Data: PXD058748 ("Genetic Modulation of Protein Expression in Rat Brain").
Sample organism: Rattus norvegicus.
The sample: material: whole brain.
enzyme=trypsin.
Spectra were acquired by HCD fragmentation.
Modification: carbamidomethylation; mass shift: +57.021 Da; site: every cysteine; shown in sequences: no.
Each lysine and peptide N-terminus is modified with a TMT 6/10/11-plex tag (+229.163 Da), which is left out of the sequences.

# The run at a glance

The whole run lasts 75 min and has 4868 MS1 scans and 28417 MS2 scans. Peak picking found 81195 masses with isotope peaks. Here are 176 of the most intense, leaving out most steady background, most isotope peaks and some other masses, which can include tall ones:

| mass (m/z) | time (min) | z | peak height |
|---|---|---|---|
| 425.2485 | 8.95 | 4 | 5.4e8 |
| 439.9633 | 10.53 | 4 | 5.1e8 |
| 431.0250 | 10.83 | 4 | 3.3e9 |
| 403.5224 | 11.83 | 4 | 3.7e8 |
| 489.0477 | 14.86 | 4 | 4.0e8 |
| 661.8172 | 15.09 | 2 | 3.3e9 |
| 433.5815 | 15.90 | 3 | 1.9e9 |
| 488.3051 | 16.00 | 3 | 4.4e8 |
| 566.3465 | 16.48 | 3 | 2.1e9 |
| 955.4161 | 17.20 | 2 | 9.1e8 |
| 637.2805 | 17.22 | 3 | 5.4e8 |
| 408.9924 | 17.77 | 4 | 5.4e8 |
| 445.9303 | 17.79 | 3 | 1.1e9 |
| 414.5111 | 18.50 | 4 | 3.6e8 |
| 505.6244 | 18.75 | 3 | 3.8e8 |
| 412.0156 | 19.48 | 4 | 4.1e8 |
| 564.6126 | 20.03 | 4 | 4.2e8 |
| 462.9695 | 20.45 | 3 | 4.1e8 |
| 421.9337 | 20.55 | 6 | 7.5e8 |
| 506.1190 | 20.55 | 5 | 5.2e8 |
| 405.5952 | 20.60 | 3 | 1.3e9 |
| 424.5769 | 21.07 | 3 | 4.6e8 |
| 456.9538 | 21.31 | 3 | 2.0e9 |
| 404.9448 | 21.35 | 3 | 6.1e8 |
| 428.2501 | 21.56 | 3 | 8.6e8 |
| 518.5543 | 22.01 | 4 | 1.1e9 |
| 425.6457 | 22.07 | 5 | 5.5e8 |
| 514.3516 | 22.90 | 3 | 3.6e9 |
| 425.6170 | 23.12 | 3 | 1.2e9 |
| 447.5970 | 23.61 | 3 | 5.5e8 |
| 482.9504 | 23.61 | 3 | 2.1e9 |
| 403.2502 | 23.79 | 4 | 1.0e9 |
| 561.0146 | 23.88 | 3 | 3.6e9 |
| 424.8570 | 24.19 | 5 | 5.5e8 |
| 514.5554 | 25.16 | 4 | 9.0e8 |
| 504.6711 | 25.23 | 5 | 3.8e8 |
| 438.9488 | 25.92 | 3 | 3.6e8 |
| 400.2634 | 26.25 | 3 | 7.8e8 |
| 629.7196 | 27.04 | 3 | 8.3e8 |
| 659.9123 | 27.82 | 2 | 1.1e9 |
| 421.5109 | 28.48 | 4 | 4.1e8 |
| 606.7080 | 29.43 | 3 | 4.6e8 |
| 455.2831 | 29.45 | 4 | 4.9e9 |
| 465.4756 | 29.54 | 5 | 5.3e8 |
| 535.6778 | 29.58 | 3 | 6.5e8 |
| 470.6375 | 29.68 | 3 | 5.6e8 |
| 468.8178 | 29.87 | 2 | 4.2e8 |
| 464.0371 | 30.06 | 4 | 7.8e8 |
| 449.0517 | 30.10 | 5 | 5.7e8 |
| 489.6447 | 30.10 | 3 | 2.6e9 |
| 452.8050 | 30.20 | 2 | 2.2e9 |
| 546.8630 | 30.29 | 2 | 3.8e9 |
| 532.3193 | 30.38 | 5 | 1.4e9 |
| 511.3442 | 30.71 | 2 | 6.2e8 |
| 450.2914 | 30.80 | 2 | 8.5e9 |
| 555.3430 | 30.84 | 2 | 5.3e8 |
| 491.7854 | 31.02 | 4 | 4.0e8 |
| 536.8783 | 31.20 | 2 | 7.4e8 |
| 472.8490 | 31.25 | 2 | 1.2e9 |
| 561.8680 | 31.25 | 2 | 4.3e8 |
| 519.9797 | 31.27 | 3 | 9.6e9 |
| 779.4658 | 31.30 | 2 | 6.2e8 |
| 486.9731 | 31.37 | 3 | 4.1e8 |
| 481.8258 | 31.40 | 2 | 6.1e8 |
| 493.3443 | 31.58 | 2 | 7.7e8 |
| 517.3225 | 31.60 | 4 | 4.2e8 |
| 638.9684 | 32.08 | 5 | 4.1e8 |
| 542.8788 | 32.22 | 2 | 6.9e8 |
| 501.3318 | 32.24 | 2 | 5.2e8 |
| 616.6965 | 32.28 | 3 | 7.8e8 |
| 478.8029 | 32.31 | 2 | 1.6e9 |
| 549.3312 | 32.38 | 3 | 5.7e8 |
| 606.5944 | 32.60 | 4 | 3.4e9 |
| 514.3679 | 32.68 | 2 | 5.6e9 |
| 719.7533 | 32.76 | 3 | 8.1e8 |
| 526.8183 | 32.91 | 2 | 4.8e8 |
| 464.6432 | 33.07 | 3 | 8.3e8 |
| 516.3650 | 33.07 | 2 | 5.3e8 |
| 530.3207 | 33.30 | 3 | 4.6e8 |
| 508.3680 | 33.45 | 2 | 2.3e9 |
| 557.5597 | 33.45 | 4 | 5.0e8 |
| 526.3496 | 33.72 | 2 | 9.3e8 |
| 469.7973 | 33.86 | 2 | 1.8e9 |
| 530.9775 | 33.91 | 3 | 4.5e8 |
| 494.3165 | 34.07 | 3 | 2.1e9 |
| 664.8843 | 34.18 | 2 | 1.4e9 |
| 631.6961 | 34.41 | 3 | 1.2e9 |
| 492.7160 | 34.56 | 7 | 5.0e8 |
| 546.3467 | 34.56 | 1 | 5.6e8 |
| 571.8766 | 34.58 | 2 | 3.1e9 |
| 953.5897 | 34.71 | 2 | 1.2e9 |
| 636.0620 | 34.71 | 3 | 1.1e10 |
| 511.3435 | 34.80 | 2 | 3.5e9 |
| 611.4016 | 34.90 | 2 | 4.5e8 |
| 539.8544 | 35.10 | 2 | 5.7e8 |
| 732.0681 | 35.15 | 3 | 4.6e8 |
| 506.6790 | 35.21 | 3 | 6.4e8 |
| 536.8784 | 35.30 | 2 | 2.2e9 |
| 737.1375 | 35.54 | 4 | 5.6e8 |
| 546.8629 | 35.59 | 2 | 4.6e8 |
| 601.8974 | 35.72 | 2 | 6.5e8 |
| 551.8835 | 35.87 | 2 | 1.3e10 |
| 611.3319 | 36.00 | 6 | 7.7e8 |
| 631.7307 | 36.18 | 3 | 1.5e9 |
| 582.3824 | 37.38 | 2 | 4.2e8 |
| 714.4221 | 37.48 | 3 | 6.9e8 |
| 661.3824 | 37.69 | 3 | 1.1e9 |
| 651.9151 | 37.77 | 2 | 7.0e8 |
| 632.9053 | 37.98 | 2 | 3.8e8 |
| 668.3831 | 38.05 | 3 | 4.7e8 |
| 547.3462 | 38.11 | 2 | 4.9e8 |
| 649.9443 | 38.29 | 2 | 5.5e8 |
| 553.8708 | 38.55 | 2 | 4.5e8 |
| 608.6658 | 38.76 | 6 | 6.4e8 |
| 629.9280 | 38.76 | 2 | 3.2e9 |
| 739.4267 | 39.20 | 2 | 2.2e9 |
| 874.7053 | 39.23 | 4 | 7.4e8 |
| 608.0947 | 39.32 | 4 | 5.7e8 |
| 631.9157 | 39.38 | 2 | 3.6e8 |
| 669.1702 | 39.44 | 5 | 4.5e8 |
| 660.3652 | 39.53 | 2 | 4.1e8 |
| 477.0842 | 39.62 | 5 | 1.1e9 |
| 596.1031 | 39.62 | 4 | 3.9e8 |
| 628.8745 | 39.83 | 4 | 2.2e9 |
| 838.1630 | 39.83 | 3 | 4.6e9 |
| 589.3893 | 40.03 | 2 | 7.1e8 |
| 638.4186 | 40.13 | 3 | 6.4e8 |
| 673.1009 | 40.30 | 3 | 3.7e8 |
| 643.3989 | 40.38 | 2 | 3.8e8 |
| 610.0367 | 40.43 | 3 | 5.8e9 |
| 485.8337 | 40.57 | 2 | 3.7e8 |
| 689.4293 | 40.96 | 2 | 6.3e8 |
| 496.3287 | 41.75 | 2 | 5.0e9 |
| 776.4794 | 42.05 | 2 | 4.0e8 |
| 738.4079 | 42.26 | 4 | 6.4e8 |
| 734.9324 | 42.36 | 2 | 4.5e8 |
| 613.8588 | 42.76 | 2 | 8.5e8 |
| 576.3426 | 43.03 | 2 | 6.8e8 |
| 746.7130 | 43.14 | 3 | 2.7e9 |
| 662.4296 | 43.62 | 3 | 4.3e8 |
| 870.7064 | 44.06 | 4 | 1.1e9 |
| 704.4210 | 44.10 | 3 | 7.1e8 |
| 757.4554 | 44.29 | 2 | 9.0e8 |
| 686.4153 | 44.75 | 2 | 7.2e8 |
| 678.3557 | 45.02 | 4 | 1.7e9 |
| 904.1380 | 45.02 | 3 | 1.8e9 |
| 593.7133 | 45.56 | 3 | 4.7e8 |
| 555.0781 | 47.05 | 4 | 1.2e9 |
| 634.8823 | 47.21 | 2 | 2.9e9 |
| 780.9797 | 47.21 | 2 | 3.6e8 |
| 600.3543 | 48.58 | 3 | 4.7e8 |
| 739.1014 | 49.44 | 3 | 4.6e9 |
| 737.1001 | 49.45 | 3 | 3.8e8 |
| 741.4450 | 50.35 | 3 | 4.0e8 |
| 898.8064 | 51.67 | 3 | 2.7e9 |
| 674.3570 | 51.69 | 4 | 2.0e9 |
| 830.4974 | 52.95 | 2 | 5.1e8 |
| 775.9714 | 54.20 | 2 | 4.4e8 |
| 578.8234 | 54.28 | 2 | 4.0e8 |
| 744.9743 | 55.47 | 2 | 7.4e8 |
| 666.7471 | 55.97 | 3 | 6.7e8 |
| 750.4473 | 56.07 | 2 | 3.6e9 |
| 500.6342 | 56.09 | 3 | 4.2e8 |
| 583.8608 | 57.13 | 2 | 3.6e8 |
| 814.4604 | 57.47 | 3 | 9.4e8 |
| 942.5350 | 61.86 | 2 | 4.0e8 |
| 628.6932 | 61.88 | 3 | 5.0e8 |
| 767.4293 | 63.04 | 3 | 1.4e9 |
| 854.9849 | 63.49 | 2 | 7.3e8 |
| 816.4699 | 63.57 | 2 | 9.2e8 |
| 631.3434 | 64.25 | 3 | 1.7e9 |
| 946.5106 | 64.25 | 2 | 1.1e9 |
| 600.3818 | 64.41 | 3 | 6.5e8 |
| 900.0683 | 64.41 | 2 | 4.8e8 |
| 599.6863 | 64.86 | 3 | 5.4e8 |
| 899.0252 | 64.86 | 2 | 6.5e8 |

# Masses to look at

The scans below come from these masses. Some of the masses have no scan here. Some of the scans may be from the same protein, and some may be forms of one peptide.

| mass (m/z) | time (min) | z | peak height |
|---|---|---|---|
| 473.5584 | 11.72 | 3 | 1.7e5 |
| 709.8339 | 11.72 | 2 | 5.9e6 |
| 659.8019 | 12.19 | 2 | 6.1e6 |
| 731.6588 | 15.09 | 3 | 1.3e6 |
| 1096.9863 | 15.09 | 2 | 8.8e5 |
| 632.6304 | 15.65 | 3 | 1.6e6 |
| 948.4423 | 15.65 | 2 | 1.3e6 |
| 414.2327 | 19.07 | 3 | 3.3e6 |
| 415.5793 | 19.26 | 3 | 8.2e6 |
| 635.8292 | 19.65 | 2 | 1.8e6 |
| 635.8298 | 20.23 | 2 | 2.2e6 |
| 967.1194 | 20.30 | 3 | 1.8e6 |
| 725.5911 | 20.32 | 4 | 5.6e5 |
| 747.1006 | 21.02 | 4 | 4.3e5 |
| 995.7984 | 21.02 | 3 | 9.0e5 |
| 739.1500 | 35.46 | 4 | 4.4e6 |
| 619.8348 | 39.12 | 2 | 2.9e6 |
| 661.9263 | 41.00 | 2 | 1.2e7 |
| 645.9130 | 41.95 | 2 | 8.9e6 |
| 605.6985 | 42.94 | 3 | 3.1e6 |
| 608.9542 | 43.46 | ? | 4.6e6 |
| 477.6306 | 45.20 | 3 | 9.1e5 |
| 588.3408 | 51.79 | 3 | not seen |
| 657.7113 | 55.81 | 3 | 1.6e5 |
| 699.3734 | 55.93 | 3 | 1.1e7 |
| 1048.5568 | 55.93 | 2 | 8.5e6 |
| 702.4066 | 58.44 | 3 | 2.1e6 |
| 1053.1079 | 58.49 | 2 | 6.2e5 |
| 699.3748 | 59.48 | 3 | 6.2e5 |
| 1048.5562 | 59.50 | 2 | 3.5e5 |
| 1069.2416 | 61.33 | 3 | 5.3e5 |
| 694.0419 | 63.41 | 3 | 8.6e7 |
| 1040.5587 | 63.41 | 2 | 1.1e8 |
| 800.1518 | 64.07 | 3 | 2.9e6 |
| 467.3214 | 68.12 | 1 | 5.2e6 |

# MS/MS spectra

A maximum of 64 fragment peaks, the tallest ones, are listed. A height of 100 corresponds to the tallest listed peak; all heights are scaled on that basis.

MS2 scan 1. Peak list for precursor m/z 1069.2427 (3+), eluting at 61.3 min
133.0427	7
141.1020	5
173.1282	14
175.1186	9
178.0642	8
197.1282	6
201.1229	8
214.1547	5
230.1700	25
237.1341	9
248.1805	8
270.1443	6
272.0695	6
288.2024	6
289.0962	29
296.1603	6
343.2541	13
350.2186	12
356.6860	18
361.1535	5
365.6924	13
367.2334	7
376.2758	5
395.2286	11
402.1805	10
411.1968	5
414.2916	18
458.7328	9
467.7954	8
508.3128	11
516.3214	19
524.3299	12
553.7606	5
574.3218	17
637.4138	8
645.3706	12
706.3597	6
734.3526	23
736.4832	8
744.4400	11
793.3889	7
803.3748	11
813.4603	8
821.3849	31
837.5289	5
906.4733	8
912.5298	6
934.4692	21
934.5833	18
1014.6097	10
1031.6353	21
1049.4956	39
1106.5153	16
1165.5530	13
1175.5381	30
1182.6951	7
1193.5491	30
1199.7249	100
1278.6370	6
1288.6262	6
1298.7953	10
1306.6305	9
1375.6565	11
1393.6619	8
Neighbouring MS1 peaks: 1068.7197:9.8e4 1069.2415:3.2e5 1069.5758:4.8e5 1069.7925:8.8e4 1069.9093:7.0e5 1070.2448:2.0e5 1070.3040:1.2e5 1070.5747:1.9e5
Ion assignments: 175.1186 y1 +R | 288.2024 y2 +L | 524.3299 y4 +HV | 637.4138 y5 +L | 736.4832 y6 +V | 837.5289 y7 +T | 934.5833 y8 +P | 467.7954 y8(2+) | 1031.6353 y9 +P | 516.3214 y9(2+) | 1199.7249 y11 +PA | 1298.7953 y12 +V | 343.2541 b1 +L | 414.2916 b2 +A | 574.3218 b3 +C | 734.3526 b4 +C | 821.3849 b5 +S | 934.4692 b6 +L | 1049.4956 b7 +D | 1106.5153 b8 +G | 1193.5491 b9 +S | 1306.6305 b10 +I | 1393.6619 b11 +S | 1014.6097 y9-17 | 1182.6951 y11-17 | 803.3748 b5-18 | 1175.5381 b9-18 | 1288.6262 b10-18 | 1375.6565 b11-18 | 706.3597 a4 | 793.3889 a5 | 906.4733 a6 | 1165.5530 a9 | 1278.6370 a10 | 173.1282 SL-28 internal | 197.1282 VP internal | 201.1229 SL internal | 237.1341 HV internal | 289.0962 CQ internal | 296.1603 PPT internal | 350.2186 VLH internal | 361.1535 CSL internal | 395.2286 PPTV internal | 402.1805 LCQ internal | 508.3128 PPTVL internal | 645.3706 PPTVLH internal | 133.0427 imm(C(cam)) | 230.1700 tag ion
Putative IDs: {"LACCSLDGSISLCQLVPAPPTVLHVLR": "near certain"}

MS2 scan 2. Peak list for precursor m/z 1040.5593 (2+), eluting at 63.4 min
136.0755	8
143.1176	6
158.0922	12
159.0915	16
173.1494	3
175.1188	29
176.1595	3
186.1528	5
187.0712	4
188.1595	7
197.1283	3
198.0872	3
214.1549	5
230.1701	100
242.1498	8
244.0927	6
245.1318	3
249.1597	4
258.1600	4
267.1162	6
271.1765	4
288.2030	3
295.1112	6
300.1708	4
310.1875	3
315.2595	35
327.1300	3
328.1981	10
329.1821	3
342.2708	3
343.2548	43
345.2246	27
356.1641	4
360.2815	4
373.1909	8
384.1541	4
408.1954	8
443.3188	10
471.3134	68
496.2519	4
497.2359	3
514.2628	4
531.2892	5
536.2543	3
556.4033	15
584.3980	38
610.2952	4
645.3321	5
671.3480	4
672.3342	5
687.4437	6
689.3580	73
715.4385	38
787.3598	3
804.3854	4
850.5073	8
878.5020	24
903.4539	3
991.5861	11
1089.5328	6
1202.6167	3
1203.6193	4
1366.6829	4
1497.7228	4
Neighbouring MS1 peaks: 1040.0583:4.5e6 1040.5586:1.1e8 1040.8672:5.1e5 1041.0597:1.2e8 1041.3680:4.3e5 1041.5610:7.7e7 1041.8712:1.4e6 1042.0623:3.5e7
Ion assignments: 175.1188 y1 +R | 288.2030 y2 +L | 345.2246 y3 +G | 531.2892 y5 +GE | 689.3580 y7 +GT | 804.3854 y8 +D | 903.4539 y9 +V | 1089.5328 y10 +W | 1202.6167 y11 +I | 343.2548 b1 +I | 471.3134 b2 +Q | 584.3980 b3 +L | 715.4385 b4 +M | 878.5020 b5 +Y | 991.5861 b6 +I | 158.0922 y1-17 | 271.1765 y2-17 | 328.1981 y3-17 | 514.2628 y5-17 | 671.3480 y7-18 | 672.3342 y7-17 | 787.3598 y8-17 | 315.2595 a1 | 443.3188 a2 | 556.4033 a3 | 687.4437 a4 | 850.5073 a5 | 187.0712 GE internal | 214.1549 QL-28 internal | 242.1498 QL internal | 244.0927 GEG internal | 245.1318 LM internal | 267.1162 MY-28 internal | 295.1112 MY internal | 300.1708 IW internal | 373.1909 QLM internal | 408.1954 LMY internal | 536.2543 QLMY internal | 136.0755 imm(Y) | 159.0915 imm(W) | 230.1701 tag ion | 1203.6193 y11 M+1
Putative IDs: {"IQLMYIWVDGTGEGLR": "near certain"}

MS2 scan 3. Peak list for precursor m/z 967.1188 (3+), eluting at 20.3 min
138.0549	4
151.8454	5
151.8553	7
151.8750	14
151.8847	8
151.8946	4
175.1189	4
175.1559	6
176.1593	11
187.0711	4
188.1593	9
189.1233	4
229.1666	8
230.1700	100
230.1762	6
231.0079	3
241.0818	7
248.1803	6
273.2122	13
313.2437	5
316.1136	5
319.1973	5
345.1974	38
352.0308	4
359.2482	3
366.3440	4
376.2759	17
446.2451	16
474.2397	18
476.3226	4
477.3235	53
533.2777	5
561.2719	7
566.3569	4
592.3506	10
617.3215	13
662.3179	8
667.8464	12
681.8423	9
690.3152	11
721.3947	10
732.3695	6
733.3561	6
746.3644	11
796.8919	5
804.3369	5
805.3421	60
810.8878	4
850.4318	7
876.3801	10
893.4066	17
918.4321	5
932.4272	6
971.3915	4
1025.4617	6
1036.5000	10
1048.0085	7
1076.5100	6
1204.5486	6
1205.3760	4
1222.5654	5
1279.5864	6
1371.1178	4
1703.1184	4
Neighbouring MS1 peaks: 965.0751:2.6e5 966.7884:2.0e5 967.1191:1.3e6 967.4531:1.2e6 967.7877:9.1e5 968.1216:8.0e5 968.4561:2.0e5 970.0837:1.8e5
Ion assignments: 376.2759 y1 +K | 477.3235 y2 +T | 592.3506 y3 +D | 721.3947 y4 +E | 850.4318 y5 +E | 1036.5000 y7 +GE | 1222.5654 y9 +GE | 1279.5864 y10 +G | 1048.0085 y15(2+) | 345.1974 b1 +D | 474.2397 b2 +E | 561.2719 b3 +S | 690.3152 b4 +E | 805.3421 b5 +D | 876.3801 b6 +A | 617.3215 b7(2+) +K | 681.8423 b8(2+) +E | 746.3644 b9(2+) +E | 810.8878 b10(2+) +E | 932.4272 b13(2+) +GGE | 1025.4617 b15(2+) +GE | 359.2482 y1-17 | 1204.5486 y9-18 | 446.2451 a2 | 533.2777 a3 | 662.3179 a4 | 187.0711 DA internal | 316.1136 EDA internal | 230.1700 tag ion
Putative IDs: {"DESEDAKEEEGGEGEEEDTK": "near certain"}

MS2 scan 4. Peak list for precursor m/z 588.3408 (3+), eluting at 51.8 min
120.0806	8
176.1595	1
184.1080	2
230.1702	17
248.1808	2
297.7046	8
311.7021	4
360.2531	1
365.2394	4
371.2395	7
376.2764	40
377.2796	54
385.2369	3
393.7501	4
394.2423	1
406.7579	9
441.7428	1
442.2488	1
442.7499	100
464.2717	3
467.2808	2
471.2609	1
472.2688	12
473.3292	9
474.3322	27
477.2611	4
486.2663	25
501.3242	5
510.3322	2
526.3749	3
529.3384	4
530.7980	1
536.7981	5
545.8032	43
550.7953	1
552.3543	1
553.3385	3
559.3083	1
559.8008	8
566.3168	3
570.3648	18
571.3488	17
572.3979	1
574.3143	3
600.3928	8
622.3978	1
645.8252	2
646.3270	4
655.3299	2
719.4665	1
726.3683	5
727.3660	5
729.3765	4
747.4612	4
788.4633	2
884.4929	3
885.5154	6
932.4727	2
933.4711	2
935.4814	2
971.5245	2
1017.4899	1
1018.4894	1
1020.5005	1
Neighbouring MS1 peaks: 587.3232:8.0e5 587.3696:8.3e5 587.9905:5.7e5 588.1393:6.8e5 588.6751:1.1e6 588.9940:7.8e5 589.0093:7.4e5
Ion assignments: 788.4633 y7 | 885.5154 y8 +P | 501.3242 b3 +TGL | 600.3928 b4 +V | 747.4612 b5 +F | 371.2395 y3-18 | 473.3292 a3 | 572.3979 a4 | 719.4665 a5 | 120.0806 imm(F) | 230.1702 tag ion
Putative IDs: {"TGLVFMPGTIQLTR": "toss-up"}

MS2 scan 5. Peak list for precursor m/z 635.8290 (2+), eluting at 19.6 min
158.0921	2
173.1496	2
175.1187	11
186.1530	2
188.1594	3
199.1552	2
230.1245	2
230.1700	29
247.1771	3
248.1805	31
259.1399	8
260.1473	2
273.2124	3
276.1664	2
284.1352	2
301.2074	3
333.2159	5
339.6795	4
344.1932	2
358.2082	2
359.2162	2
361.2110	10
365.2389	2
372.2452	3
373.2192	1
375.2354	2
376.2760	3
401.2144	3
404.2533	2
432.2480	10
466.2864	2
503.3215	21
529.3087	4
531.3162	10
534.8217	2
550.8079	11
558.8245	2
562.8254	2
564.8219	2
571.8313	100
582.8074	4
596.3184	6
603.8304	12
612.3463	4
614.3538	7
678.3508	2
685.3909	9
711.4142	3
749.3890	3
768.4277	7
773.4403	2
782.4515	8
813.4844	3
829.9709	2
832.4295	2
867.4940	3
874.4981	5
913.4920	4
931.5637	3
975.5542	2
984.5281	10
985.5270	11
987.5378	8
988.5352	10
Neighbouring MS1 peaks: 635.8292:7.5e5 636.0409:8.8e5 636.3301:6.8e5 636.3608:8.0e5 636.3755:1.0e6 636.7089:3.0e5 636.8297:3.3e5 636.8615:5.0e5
Ion assignments: 175.1187 y1 +R | 276.1664 y2 +T | 375.2354 y3 +V | 361.2110 b1 +M | 432.2480 b2 +A | 531.3162 b3 +V | 678.3508 b4 +M(ox) | 749.3890 b5 +A | 158.0921 y1-17 | 259.1399 y2-17 | 358.2082 y3-17 | 529.3087 y5-64 | 614.3538 b4-64 | 685.3909 b5-64 | 832.4295 b6-64 | 333.2159 a1 | 404.2533 a2 | 503.3215 a3 | 603.8304 prec-64(2+) | 230.1700 tag ion
Putative IDs: {"MAVM(ox)AM(ox)VTR": "near certain"}

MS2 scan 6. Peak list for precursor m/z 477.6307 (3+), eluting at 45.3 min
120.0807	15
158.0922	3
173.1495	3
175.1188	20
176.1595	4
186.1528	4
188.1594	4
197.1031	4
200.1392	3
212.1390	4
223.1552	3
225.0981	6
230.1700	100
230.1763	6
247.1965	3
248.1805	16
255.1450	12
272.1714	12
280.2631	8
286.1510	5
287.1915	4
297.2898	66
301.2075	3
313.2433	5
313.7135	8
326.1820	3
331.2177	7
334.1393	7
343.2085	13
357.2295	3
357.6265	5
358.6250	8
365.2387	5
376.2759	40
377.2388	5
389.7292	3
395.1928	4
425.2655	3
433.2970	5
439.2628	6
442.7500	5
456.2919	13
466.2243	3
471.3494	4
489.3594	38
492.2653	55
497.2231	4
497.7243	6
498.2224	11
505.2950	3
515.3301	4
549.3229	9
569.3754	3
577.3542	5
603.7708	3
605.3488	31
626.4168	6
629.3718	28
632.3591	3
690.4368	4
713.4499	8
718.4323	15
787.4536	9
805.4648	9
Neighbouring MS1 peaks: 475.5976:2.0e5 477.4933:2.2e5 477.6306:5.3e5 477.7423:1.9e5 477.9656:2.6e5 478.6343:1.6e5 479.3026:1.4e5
Ion assignments: 376.2759 y1 +K | 489.3594 y2 +L | 626.4168 y3 +H | 313.7135 y3(2+) | 713.4499 y4 +S | 357.2295 y4(2+) | 377.2388 b1 +F | 492.2653 b2 +D | 605.3488 b3 +L | 718.4323 b4 +I | 805.4648 b5 +S | 471.3494 y2-18 | 787.4536 b5-18 | 577.3542 a3 | 690.4368 a4 | 120.0807 imm(F) | 230.1700 tag ion
Putative IDs: {"FDLISHLK": "near certain"}

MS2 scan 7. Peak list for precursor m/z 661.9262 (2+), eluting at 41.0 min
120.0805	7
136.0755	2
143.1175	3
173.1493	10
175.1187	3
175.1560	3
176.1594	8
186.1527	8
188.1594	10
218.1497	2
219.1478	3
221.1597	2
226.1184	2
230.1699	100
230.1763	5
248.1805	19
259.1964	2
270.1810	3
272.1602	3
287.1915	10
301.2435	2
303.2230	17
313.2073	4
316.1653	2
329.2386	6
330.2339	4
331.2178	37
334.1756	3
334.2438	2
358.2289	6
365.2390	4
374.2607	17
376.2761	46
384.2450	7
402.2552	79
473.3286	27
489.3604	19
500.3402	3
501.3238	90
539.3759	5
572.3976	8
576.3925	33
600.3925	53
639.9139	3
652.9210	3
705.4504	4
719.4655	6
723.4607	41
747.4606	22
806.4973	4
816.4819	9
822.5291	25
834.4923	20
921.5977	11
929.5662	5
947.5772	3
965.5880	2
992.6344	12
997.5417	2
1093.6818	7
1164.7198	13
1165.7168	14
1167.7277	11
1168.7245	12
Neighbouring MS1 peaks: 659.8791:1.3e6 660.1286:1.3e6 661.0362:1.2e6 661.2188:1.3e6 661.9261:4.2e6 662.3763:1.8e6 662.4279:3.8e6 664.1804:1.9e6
Ion assignments: 376.2761 y1 +K | 489.3604 y2 +L | 576.3925 y3 +S | 723.4607 y4 +F | 822.5291 y5 +V | 921.5977 y6 +V | 992.6344 y7 +A | 331.2178 b1 +T | 402.2552 b2 +A | 501.3238 b3 +V | 600.3925 b4 +V | 747.4606 b5 +F | 834.4923 b6 +S | 947.5772 b7 +L | 705.4504 y4-18 | 384.2450 b2-18 | 816.4819 b6-18 | 929.5662 b7-18 | 303.2230 a1 | 374.2607 a2 | 473.3286 a3 | 572.3976 a4 | 719.4655 a5 | 806.4973 a6 | 652.9210 prec-18(2+) | 270.1810 AVV internal | 316.1653 VFS-18 internal | 334.1756 VFS internal | 120.0805 imm(F) | 230.1699 tag ion
Putative IDs: {"TAVVFSLK": "near certain"}

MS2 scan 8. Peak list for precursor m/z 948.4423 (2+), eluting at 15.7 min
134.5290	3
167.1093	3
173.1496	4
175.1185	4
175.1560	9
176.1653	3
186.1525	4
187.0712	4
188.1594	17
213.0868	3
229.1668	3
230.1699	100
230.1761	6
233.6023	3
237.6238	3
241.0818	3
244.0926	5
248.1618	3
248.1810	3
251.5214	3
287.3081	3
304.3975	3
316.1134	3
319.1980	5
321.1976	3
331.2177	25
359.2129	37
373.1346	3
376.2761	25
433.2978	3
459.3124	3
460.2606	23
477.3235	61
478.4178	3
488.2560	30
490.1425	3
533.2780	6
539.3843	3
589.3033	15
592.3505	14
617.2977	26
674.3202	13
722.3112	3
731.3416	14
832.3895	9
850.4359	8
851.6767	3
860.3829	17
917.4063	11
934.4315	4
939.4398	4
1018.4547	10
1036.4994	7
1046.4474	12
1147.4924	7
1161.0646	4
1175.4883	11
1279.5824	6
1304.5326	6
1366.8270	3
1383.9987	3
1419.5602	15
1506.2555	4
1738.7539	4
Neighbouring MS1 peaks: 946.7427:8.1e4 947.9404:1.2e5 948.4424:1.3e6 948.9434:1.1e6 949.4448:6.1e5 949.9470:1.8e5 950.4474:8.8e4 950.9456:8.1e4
Compared with scan 3, this peptide measures about 1003.46 Da lighter. Recurring here: that scan's y1, y2, y3, y5, y7 and y10.
Ion assignments: 376.2761 y1 +K | 477.3235 y2 +T | 592.3505 y3 +D | 850.4359 y5 +EE | 1036.4994 y7 +GE | 1279.5824 y10 +GGE | 359.2129 b1 +E | 488.2560 b2 +E | 617.2977 b3 +E | 674.3202 b4 +G | 731.3416 b5 +G | 860.3829 b6 +E | 917.4063 b7 +G | 1046.4474 b8 +E | 1175.4883 b9 +E | 1304.5326 b10 +E | 1419.5602 b11 +D | 459.3124 y2-18 | 331.2177 a1 | 460.2606 a2 | 589.3033 a3 | 832.3895 a6 | 1018.4547 a8 | 1147.4924 a9 | 939.4398 prec-18(2+) | 187.0712 EG internal | 244.0926 EGG internal | 316.1134 EEG internal | 373.1346 EEGG internal | 230.1699 tag ion
Putative IDs: {"EEEGGEGEEEDTK": "near certain"}

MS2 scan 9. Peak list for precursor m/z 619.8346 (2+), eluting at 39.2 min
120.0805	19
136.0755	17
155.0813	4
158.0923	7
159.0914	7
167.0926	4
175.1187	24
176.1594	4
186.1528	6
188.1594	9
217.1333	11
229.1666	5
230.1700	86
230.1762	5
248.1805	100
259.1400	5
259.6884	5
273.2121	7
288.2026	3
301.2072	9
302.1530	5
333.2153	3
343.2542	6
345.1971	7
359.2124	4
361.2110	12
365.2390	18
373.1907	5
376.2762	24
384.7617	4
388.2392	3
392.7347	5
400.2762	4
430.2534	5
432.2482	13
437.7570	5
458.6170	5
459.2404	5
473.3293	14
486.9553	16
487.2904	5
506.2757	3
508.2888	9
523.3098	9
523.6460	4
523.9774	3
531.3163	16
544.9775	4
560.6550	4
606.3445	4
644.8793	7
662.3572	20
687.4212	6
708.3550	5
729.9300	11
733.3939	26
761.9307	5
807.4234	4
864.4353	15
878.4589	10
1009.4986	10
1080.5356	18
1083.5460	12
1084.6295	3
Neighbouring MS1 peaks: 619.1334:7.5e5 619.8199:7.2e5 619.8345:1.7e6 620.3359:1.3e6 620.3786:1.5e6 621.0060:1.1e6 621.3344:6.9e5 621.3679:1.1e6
Against scan 5, this peptide measures about 31.99 Da lighter. Shared peaks include scan 5's b1, b2, b3 and y1.
Ion assignments: 175.1187 y1 +R | 506.2757 y4 +MVT | 708.3550 y6 +MA | 807.4234 y7 +V | 878.4589 y8 +A | 361.2110 b1 +M | 432.2482 b2 +A | 531.3163 b3 +V | 662.3572 b4 +M | 733.3939 b5 +A | 864.4353 b6 +M | 158.0923 y1-17 | 259.1400 y2-17 | 333.2153 a1 | 302.1530 AVM internal | 373.1907 AVMA internal | 230.1700 tag ion
Putative IDs: {"MAVMAMVTR": "near certain"}

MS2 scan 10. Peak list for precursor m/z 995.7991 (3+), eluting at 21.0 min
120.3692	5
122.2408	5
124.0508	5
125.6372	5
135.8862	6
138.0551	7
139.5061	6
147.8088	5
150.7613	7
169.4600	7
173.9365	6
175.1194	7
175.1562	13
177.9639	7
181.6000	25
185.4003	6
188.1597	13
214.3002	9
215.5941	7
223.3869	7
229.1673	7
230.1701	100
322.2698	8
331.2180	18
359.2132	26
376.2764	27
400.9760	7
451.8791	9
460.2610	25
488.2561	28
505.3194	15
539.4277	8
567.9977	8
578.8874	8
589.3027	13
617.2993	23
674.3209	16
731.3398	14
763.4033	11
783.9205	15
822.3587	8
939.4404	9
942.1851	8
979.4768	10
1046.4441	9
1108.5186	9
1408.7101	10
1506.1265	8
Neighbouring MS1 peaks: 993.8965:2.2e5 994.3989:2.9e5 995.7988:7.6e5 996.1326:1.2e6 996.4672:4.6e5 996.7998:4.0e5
Relative to scan 8, this peptide measures about 1089.51 Da heavier. Recurring here: that scan's b1, b2, b3, b4, b5, b8 and y1.
Ion assignments: 376.2764 y1 +K | 505.3194 y2 +E | 763.4033 y4 +EE | 979.4768 y6 +SE | 1108.5186 y7 +E | 783.9205 y9(2+) +TK | 359.2132 b1 +E | 488.2561 b2 +E | 617.2993 b3 +E | 674.3209 b4 +G | 731.3398 b5 +G | 1046.4441 b8 +EGE | 939.4404 b13(2+) | 331.2180 a1 | 460.2610 a2 | 589.3027 a3 | 230.1701 tag ion
Putative IDs: {"EEEGGEGEEEDTKESEEEEK": "near certain"}

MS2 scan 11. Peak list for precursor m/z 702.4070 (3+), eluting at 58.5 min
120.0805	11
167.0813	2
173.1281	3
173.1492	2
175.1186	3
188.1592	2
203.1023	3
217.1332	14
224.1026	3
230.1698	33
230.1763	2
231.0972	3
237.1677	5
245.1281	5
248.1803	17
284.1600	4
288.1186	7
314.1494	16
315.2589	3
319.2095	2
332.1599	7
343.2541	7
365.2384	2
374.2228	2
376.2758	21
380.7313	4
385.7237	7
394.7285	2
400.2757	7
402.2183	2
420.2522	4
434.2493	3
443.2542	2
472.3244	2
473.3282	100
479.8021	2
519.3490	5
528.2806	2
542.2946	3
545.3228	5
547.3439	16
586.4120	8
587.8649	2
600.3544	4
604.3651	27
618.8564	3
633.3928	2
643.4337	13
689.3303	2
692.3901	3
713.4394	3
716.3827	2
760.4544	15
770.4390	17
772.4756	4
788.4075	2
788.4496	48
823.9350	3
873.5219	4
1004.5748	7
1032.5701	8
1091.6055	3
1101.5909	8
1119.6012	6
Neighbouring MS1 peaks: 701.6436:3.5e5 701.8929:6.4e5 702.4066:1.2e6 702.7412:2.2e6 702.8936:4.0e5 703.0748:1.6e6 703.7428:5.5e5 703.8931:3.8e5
Ion assignments: 376.2758 y1 +K | 473.3282 y2 +P | 237.1677 y2(2+) | 586.4120 y3 +L | 643.4337 y4 +G | 772.4756 y5 +E | 873.5219 y6 +T | 343.2541 b1 +I | 400.2757 b2 +G | 547.3439 b3 +F | 604.3651 b4 +G | 788.4496 b6 +PS | 1032.5701 b8 +PF | 1119.6012 b9 +S | 770.4390 b6-18 | 1101.5909 b9-18 | 315.2589 a1 | 519.3490 a3 | 760.4544 a6 | 1004.5748 a8 | 1091.6055 a9 | 203.1023 TE-28 internal | 217.1332 PF-28 internal | 231.0972 TE internal | 245.1281 PF internal | 288.1186 TEG internal | 314.1494 SPF-18 internal | 332.1599 SPF internal | 120.0805 imm(F) | 230.1698 tag ion
Putative IDs: {"IGFGPSPFSLTEGLPK": "near certain"}

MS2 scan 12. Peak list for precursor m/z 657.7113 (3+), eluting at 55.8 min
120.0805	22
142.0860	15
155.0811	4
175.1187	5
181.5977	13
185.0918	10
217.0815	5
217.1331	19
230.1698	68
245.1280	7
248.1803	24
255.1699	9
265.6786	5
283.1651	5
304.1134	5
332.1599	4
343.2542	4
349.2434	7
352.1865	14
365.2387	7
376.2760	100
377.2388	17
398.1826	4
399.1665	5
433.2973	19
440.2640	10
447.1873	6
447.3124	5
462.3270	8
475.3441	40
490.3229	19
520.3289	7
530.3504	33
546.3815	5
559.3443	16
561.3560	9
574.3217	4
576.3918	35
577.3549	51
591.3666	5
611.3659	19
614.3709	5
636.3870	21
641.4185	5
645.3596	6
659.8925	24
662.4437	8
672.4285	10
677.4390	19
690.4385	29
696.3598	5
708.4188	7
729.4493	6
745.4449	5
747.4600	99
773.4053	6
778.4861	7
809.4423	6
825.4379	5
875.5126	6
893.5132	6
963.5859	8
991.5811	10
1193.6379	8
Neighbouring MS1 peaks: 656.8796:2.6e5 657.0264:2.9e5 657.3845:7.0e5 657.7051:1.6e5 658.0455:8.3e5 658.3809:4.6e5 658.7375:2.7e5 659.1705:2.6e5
Ion assignments: 376.2760 y1 +K | 475.3441 y2 +V | 576.3918 y3 +T | 677.4390 y4 +T | 778.4861 y5 +T | 893.5132 y6 +D | 377.2388 b1 +F | 490.3229 b2 +L | 577.3549 b3 +S | 690.4385 b4 +L | 747.4600 b5 +G | 991.5811 b7 +PF | 1193.6379 b9 +SD | 559.3443 b3-18 | 672.4285 b4-18 | 729.4493 b5-18 | 349.2434 a1 | 462.3270 a2 | 662.4437 a4 | 963.5859 a7 | 155.0811 GP internal | 217.0815 DT internal | 217.1331 PF-28 internal | 245.1280 PF internal | 304.1134 SDT internal | 332.1599 PFS internal | 447.1873 PFSD internal | 120.0805 imm(F) | 230.1698 tag ion
Putative IDs: {"FLSLGPFSDTTTVK": "near certain"}

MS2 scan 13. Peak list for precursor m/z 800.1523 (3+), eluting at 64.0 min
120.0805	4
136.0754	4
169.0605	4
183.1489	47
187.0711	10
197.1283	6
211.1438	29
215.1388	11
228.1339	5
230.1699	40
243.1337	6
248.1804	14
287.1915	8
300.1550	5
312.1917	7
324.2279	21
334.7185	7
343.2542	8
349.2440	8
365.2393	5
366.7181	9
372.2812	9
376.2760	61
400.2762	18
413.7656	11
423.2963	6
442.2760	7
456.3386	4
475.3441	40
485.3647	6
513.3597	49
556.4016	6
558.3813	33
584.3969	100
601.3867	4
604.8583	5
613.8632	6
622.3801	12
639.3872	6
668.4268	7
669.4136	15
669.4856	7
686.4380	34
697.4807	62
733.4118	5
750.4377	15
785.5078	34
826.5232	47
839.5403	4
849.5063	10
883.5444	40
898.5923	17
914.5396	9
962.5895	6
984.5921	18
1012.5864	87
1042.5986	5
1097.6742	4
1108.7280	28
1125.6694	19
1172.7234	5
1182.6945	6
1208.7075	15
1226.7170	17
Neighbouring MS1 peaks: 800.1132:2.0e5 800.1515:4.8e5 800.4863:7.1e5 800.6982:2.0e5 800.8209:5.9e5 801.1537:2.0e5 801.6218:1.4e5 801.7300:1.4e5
Ion assignments: 376.2760 y1 +K | 475.3441 y2 +V | 622.3801 y3 +M(ox) | 750.4377 y4 +Q | 849.5063 y5 +V | 962.5895 y6 +L | 1172.7234 y8 +PI | 287.1915 b1 +G | 400.2762 b2 +L | 513.3597 b3 +L | 584.3969 b4 +A | 697.4807 b5 +L | 826.5232 b6 +E | 883.5444 b7 +G | 1012.5864 b8 +E | 1125.6694 b9 +L | 1226.7170 b10 +T | 558.3813 y3-64 | 686.4380 y4-64 | 733.4118 y4-17 | 785.5078 y5-64 | 898.5923 y6-64 | 1108.7280 y8-64 | 1208.7075 b10-18 | 372.2812 a2 | 485.3647 a3 | 556.4016 a4 | 669.4856 a5 | 984.5921 a8 | 1097.6742 a9 | 169.0605 EG-18 internal | 183.1489 PI-28 internal | 187.0711 EG internal | 197.1283 LT-18 internal | 211.1438 PI internal | 215.1388 LT internal | 228.1339 VQ internal | 243.1337 LE internal | 300.1550 LEG internal | 312.1917 LTP internal | 324.2279 PIL internal | 423.2963 PILV internal | 230.1699 tag ion
Putative IDs: {"GLLALEGELTPILVQM(ox)VK": "near certain"}

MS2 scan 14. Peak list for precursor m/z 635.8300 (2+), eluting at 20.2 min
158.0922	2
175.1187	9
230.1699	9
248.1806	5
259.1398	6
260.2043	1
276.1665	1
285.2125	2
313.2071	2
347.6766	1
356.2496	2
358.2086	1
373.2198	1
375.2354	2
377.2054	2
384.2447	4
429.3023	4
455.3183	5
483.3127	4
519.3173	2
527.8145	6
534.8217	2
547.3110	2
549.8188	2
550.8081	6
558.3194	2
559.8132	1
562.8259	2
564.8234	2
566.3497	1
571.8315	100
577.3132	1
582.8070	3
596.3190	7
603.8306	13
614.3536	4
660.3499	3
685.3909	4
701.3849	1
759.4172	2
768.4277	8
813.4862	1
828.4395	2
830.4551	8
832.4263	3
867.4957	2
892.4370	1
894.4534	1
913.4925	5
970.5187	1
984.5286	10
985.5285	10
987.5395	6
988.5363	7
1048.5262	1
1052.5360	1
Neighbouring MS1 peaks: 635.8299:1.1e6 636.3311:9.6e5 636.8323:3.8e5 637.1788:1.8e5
The same precursor as scan 5. A modification may sit on another residue here, which would move the fragments between the two sites. The peaks in common include scan 5's y1, y2 and y3.
Ion assignments: 175.1187 y1 +R | 276.1665 y2 +T | 375.2354 y3 +V | 577.3132 y5 +AM | 894.4534 y8 +AVM(ox) | 377.2054 b1 +M(ox) | 547.3110 b3 +AV | 158.0922 y1-17 | 259.1398 y2-17 | 358.2086 y3-17 | 660.3499 y6-64 | 759.4172 y7-64 | 830.4551 y8-64 | 384.2447 b2-64 | 483.3127 b3-64 | 701.3849 b5-64 | 832.4263 b6-64 | 519.3173 a3 | 603.8306 prec-64(2+) | 230.1699 tag ion
Putative IDs: {"M(ox)AVM(ox)AMVTR": "very likely"}

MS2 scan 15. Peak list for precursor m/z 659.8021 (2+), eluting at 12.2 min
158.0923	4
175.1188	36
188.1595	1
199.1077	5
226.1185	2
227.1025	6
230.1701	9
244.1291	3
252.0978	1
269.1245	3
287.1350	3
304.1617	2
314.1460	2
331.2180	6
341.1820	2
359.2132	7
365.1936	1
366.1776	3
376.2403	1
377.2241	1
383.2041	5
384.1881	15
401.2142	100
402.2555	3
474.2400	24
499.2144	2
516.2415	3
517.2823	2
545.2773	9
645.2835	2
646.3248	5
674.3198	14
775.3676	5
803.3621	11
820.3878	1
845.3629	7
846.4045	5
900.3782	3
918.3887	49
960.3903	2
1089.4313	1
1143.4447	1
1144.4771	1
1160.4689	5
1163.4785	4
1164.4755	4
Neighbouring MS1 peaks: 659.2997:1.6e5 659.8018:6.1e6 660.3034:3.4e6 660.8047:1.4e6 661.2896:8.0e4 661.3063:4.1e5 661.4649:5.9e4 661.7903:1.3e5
Ion assignments: 175.1188 y1 +R | 304.1617 y2 +E | 401.2142 y3 +P | 516.2415 y4 +D | 645.2835 y5 +E | 845.3629 y7 +AE | 960.3903 y8 +D | 359.2132 b1 +E | 474.2400 b2 +D | 545.2773 b3 +A | 674.3198 b4 +E | 803.3621 b5 +E | 918.3887 b6 +D | 1144.4771 b8 +PE | 158.0923 y1-17 | 287.1350 y2-17 | 383.2041 y3-18 | 384.1881 y3-17 | 499.2144 y4-17 | 900.3782 b6-18 | 331.2180 a1 | 517.2823 a3 | 646.3248 a4 | 775.3676 a5 | 199.1077 PE-28 internal | 227.1025 PE internal | 230.1701 tag ion
Putative IDs: {"EDAEEDPER": "near certain"}

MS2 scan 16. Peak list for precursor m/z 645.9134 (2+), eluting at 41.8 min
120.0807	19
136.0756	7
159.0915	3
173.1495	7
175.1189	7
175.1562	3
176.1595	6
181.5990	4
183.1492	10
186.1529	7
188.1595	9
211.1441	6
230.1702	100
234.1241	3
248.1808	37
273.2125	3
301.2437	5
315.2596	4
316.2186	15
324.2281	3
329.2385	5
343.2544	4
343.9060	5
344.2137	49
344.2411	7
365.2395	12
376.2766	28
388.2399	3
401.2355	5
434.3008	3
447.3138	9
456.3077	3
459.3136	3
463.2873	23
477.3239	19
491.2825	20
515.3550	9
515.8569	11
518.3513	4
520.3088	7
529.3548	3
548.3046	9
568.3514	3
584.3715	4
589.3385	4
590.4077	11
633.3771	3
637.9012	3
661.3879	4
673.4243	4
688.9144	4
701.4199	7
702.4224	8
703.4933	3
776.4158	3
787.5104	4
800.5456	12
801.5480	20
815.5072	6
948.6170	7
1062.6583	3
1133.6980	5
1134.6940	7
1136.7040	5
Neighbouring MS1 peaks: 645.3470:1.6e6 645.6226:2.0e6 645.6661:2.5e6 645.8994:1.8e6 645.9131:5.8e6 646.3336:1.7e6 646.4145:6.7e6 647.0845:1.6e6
Ion assignments: 376.2766 y1 +K | 477.3239 y2 +T | 590.4077 y3 +L | 703.4933 y4 +L | 800.5456 y5 +P | 344.2137 b1 +N | 491.2825 b2 +F | 701.4199 b4 +PL | 459.3136 y2-18 | 316.2186 a1 | 463.2873 a2 | 673.4243 a4 | 324.2281 PLL internal | 120.0807 imm(F) | 230.1702 tag ion
Putative IDs: {"NFPLLTK": "near certain"}

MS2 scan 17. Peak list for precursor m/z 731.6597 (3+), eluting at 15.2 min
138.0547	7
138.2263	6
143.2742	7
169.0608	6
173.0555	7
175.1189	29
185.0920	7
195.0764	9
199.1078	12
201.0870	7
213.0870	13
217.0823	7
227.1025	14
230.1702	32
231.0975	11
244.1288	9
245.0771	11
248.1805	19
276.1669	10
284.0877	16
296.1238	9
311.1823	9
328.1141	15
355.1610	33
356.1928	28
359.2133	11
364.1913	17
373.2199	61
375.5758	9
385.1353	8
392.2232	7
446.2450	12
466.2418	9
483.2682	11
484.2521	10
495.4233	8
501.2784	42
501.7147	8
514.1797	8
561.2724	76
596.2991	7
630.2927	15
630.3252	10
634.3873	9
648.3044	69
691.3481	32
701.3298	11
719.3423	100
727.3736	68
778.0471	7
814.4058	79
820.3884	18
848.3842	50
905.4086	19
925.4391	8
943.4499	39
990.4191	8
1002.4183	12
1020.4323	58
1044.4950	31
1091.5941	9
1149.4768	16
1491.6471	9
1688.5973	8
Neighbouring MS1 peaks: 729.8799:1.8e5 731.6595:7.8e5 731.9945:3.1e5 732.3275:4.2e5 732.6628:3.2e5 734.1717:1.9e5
Ion assignments: 175.1189 y1 +R | 276.1669 y2 +T | 373.2199 y3 +P | 501.2784 y4 +Q | 630.3252 y5 +E | 727.3736 y6 +P | 364.1913 y6(2+) | 814.4058 y7 +S | 943.4499 y8 +E | 1044.4950 y9 +T | 359.2133 b1 +E | 446.2450 b2 +S | 561.2724 b3 +D | 648.3044 b4 +S | 719.3423 b5 +A | 848.3842 b6 +E | 905.4086 b7 +G | 1020.4323 b8 +D | 1149.4768 b9 +E | 356.1928 y3-17 | 483.2682 y4-18 | 484.2521 y4-17 | 925.4391 y8-18 | 630.2927 b4-18 | 701.3298 b5-18 | 1002.4183 b8-18 | 691.3481 a5 | 820.3884 a6 | 173.0555 GD internal | 185.0920 SP internal | 199.1078 PT internal | 201.0870 AE internal | 213.0870 ET-18 internal | 217.0823 ES internal | 227.1025 PE internal | 231.0975 ET internal | 245.0771 DE internal | 355.1610 PEQ internal | 230.1702 tag ion
Putative IDs: {"ESDSAEGDETESPEQPTR": "near certain"}

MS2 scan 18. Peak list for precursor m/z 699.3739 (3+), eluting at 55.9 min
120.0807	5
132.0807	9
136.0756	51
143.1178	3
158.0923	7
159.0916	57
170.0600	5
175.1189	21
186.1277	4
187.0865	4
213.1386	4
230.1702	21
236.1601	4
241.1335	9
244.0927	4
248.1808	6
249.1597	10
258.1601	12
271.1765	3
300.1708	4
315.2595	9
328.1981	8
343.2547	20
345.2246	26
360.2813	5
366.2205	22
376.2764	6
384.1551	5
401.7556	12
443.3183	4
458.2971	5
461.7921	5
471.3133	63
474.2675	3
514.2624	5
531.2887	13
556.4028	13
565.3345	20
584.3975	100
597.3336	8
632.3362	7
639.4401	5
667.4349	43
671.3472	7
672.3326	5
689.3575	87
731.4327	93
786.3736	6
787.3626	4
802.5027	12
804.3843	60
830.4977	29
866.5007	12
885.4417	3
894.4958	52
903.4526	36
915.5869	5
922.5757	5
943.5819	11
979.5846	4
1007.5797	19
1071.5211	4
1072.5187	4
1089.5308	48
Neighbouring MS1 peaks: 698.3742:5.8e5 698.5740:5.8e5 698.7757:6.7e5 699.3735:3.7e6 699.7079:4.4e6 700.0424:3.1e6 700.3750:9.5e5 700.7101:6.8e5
Compared with scan 2, this peptide measures about 16.00 Da heavier. The peaks in common include scan 2's b3, y1, y3, y5, y7, y8, y9 and y10. Shifted by that mass: scan 2's b4 to 731.4327, b5 to 894.4958, b6 to 1007.5797.
Ion assignments: 175.1189 y1 +R | 345.2246 y3 +GL | 474.2675 y4 +E | 531.2887 y5 +G | 632.3362 y6 +T | 689.3575 y7 +G | 804.3843 y8 +D | 903.4526 y9 +V | 1089.5308 y10 +W | 343.2547 b1 +I | 471.3133 b2 +Q | 584.3975 b3 +L | 731.4327 b4 +M(ox) | 894.4958 b5 +Y | 1007.5797 b6 +I | 158.0923 y1-17 | 271.1765 y2-17 | 328.1981 y3-17 | 514.2624 y5-17 | 671.3472 y7-18 | 672.3326 y7-17 | 786.3736 y8-18 | 787.3626 y8-17 | 885.4417 y9-18 | 1071.5211 y10-18 | 667.4349 b4-64 | 830.4977 b5-64 | 943.5819 b6-64 | 315.2595 a1 | 443.3183 a2 | 556.4028 a3 | 866.5007 a5 | 979.5846 a6 | 244.0927 GEG internal | 300.1708 IW internal | 136.0756 imm(Y) | 159.0916 imm(W) | 230.1702 tag ion | 1072.5187 y10-18 M+1
Putative IDs: {"IQLM(ox)YIWVDGTGEGLR": "near certain"}

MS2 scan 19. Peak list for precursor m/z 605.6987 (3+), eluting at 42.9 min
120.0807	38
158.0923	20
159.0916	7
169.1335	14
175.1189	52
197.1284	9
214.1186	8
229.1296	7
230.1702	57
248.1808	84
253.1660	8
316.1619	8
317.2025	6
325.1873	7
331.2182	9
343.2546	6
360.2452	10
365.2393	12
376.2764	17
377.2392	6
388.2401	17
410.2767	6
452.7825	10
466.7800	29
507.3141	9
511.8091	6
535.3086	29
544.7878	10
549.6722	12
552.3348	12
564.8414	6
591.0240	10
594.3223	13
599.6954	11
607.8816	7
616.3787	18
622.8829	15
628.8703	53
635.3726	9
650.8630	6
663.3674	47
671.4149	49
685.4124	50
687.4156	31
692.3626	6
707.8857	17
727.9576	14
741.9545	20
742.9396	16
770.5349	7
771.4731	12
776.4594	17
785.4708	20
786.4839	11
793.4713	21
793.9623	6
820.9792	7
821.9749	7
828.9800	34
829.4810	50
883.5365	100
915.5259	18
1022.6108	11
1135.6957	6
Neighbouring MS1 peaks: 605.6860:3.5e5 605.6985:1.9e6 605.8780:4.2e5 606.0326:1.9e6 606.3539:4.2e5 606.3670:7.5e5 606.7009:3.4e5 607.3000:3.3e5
Ion assignments: 175.1189 y1 +R | 616.3787 y6 | 687.4156 y7 +A | 786.4839 y8 +V | 883.5365 y9 +P | 742.9396 y14(2+) | 331.2182 b1 +T | 388.2401 b2 +G | 535.3086 b3 +F | 663.3674 b4 +Q | 466.7800 b6(2+) +LR | 564.8414 b8(2+) +PV | 628.8703 b10(2+) +AG | 685.4124 b11(2+) +L | 741.9545 b12(2+) +L | 785.4708 b13(2+) +S | 158.0923 y1-17 | 229.1296 y2-17 | 316.1619 y3-17 | 1022.6108 y10-17 | 511.8091 y10-17(2+) | 1135.6957 y11-17 | 915.5259 b6-17 | 360.2452 a2 | 507.3141 a3 | 635.3726 a4 | 599.6954 prec-18(3+) | 169.1335 PV-28 internal | 197.1284 PV internal | 325.1873 PVAG internal | 120.0807 imm(F) | 230.1702 tag ion
Putative IDs: {"TGFQLRPVAGLLSAR": "near certain"}

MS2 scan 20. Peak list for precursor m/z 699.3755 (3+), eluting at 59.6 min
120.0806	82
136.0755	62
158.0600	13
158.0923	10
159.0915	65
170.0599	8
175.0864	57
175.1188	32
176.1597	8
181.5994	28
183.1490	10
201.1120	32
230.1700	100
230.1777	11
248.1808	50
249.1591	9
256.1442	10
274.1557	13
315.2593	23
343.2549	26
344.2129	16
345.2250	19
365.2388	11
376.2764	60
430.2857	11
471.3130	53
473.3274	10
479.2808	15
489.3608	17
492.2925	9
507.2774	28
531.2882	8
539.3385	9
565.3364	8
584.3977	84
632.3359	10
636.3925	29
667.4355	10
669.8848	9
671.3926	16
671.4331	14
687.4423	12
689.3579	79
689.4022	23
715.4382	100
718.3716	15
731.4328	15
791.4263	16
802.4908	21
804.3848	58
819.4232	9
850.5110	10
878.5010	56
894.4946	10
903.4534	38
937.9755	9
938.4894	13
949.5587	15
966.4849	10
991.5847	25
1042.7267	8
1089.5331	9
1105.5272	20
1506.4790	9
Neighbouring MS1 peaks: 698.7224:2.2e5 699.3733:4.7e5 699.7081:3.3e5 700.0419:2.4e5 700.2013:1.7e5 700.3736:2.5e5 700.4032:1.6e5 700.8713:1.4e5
The same precursor as scan 18, but 4 min later. A modification may sit on another residue here, which would move the fragments between the two sites. Shared peaks include scan 18's b3, y1, y3, y5, y6, y7, y8 and y9.
Ion assignments: 175.1188 y1 +R | 345.2250 y3 +GL | 531.2882 y5 +GE | 632.3359 y6 +T | 689.3579 y7 +G | 804.3848 y8 +D | 903.4534 y9 +V | 1105.5272 y10 +W(ox) | 343.2549 b1 +I | 471.3130 b2 +Q | 584.3977 b3 +L | 715.4382 b4 +M | 878.5010 b5 +Y | 991.5847 b6 +I | 158.0923 y1-17 | 315.2593 a1 | 687.4423 a4 | 850.5110 a5 | 136.0755 imm(Y) | 159.0915 imm(W) | 230.1700 tag ion
Putative IDs: {"IQLMYIW(ox)VDGTGEGLR": "very likely", "IQLM(ox)YIWVDGTGEGLR": "long shot"}
The peaks do not settle the modification site.

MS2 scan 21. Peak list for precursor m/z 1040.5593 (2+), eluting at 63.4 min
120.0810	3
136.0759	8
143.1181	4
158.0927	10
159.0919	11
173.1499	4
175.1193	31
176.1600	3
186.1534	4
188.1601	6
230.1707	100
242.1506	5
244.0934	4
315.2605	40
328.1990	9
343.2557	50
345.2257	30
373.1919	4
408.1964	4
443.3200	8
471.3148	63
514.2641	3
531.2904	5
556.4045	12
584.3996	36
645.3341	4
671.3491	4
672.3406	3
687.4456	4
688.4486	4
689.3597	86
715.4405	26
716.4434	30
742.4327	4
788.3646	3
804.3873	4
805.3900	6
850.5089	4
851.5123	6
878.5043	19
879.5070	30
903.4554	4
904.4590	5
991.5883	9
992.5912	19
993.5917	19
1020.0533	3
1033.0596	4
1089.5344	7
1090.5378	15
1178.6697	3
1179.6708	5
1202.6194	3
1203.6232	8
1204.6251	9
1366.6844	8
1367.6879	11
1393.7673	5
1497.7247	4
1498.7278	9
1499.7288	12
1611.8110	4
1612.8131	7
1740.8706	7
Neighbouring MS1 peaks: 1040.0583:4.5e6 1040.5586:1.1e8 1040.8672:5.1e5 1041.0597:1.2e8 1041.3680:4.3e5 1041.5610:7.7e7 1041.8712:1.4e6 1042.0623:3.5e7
Same precursor as scan 2 and at about the same time. The peaks in common include that scan's y1, y3, y5, y7, y8, y9, y10 and y11.
Ion assignments: 175.1193 y1 +R | 345.2257 y3 +GL | 531.2904 y5 +GE | 689.3597 y7 +GT | 804.3873 y8 +D | 903.4554 y9 +V | 1089.5344 y10 +W | 1202.6194 y11 +I | 343.2557 b1 +I | 471.3148 b2 +Q | 584.3996 b3 +L | 715.4405 b4 +M | 878.5043 b5 +Y | 991.5883 b6 +I | 158.0927 y1-17 | 328.1990 y3-17 | 514.2641 y5-17 | 671.3491 y7-18 | 315.2605 a1 | 443.3200 a2 | 556.4045 a3 | 687.4456 a4 | 850.5089 a5 | 242.1506 QL internal | 244.0934 GEG internal | 373.1919 QLM internal | 408.1964 LMY internal | 136.0759 imm(Y) | 159.0919 imm(W) | 230.1707 tag ion
Putative IDs: {"IQLMYIWVDGTGEGLR": "near certain"}

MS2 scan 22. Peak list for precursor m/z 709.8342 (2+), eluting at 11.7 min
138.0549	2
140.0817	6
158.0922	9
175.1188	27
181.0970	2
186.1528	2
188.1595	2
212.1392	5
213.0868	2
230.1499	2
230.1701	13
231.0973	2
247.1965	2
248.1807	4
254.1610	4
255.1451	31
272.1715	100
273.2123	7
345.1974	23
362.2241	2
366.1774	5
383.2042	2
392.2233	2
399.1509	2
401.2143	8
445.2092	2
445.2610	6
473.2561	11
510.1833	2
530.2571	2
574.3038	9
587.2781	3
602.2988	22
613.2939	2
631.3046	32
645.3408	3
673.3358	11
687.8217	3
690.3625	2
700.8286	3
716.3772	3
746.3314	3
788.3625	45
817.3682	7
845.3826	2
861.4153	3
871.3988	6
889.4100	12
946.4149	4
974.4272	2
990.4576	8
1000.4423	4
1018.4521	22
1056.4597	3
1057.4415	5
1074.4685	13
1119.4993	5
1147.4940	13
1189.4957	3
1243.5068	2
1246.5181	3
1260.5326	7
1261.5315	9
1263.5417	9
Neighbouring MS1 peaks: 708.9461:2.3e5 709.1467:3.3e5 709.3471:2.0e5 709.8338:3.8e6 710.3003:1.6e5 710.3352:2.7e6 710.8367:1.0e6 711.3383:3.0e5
Ion assignments: 175.1188 y1 +R | 272.1715 y2 +P | 401.2143 y3 +E | 530.2571 y4 +E | 631.3046 y5 +T | 746.3314 y6 +D | 817.3682 y7 +A | 946.4149 y8 +E | 1074.4685 y9 +Q | 345.1974 b1 +D | 473.2561 b2 +Q | 602.2988 b3 +E | 673.3358 b4 +A | 788.3625 b5 +D | 889.4100 b6 +T | 1018.4521 b7 +E | 1147.4940 b8 +E | 158.0922 y1-17 | 254.1610 y2-18 | 255.1451 y2-17 | 383.2042 y3-18 | 613.2939 y5-18 | 1056.4597 y9-18 | 1057.4415 y9-17 | 871.3988 b6-18 | 1000.4423 b7-18 | 445.2610 a2 | 574.3038 a3 | 645.3408 a4 | 861.4153 a6 | 990.4576 a7 | 1119.4993 a8 | 700.8286 prec-18(2+) | 213.0868 TE-18 internal | 231.0973 TE internal | 230.1701 tag ion
Putative IDs: {"DQEADTEEPR": "near certain"}

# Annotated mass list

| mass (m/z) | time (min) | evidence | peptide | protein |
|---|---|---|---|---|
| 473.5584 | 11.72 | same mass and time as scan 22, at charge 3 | DQEADTEEPR | Zfp483 |
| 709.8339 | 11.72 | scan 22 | DQEADTEEPR | Zfp483 |
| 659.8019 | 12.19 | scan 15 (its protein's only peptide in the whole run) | EDAEEDPER | Nup107 (rests on one peptide) |
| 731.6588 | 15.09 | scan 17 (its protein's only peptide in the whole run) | ESDSAEGDETESPEQPTR | Dennd1a (rests on one peptide) |
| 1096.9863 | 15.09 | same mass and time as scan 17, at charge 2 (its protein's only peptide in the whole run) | ESDSAEGDETESPEQPTR | Dennd1a (rests on one peptide) |
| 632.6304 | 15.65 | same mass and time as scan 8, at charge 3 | EEEGGEGEEEDTK | Nefl |
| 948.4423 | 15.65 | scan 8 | EEEGGEGEEEDTK | Nefl |
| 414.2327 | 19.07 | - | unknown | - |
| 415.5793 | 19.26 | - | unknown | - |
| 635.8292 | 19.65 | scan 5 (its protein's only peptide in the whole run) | MAVM(ox)AM(ox)VTR | Hddc2 (rests on one peptide) |
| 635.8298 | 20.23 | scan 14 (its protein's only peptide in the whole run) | M(ox)AVM(ox)AMVTR | Hddc2 (rests on one peptide) |
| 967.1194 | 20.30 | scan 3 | DESEDAKEEEGGEGEEEDTK | Nefl |
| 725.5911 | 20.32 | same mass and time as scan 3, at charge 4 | DESEDAKEEEGGEGEEEDTK | Nefl |
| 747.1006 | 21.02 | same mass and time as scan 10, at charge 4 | EEEGGEGEEEDTKESEEEEK | Nefl |
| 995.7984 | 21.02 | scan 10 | EEEGGEGEEEDTKESEEEEK | Nefl |
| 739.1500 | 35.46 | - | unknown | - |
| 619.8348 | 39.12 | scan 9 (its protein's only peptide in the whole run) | MAVMAMVTR | Hddc2 (rests on one peptide) |
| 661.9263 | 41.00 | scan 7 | TAVVFSLK | Tph2 |
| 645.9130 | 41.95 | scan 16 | NFPLLTK | Tph2 |
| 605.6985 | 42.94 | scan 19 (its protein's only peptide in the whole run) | TGFQLRPVAGLLSAR | Th (rests on one peptide) |
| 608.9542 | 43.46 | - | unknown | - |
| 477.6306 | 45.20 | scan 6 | FDLISHLK | Zfp483 |
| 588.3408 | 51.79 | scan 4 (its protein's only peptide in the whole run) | TGLVFMPGTIQLTR (uncertain) | Acsm4, if the peptide is right (rests on one peptide) |
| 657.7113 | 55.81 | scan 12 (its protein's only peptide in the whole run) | FLSLGPFSDTTTVK | Cdh7 (rests on one peptide) |
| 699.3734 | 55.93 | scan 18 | IQLM(ox)YIWVDGTGEGLR | Glul |
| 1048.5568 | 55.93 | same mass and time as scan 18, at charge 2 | IQLM(ox)YIWVDGTGEGLR | Glul |
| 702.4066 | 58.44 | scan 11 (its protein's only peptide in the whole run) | IGFGPSPFSLTEGLPK | Nefh (rests on one peptide) |
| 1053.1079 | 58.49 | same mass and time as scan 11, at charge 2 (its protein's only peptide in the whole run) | IGFGPSPFSLTEGLPK | Nefh (rests on one peptide) |
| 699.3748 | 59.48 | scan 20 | IQLMYIW(ox)VDGTGEGLR (site uncertain) | Glul |
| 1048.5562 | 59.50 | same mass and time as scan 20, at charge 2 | IQLMYIW(ox)VDGTGEGLR (site uncertain) | Glul |
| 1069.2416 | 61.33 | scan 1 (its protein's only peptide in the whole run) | LACCSLDGSISLCQLVPAPPTVLHVLR | Wdr13 (rests on one peptide) |
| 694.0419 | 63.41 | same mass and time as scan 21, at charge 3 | IQLMYIWVDGTGEGLR | Glul |
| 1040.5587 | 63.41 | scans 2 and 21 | IQLMYIWVDGTGEGLR | Glul |
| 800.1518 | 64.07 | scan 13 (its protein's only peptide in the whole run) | GLLALEGELTPILVQM(ox)VK | Ppip5k1 (rests on one peptide) |
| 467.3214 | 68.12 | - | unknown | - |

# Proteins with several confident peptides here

- Scans 3, 8 and 10: 3 peptides of Neurofilament light polypeptide (Nefl, P19527). These scans cover residues 501-527 of its 542 residues.
- Scans 6 and 22: 2 peptides of Zinc finger protein 483 (Zfp483, A6KDV6). These scans cover residues 222-229 and 435-444 of its 733 residues.
- Scans 7 and 16: 2 peptides of Tryptophan 5-hydroxylase 2 (Tph2, Q8CGU9). These scans cover residues 59-66 and 237-243 of its 485 residues.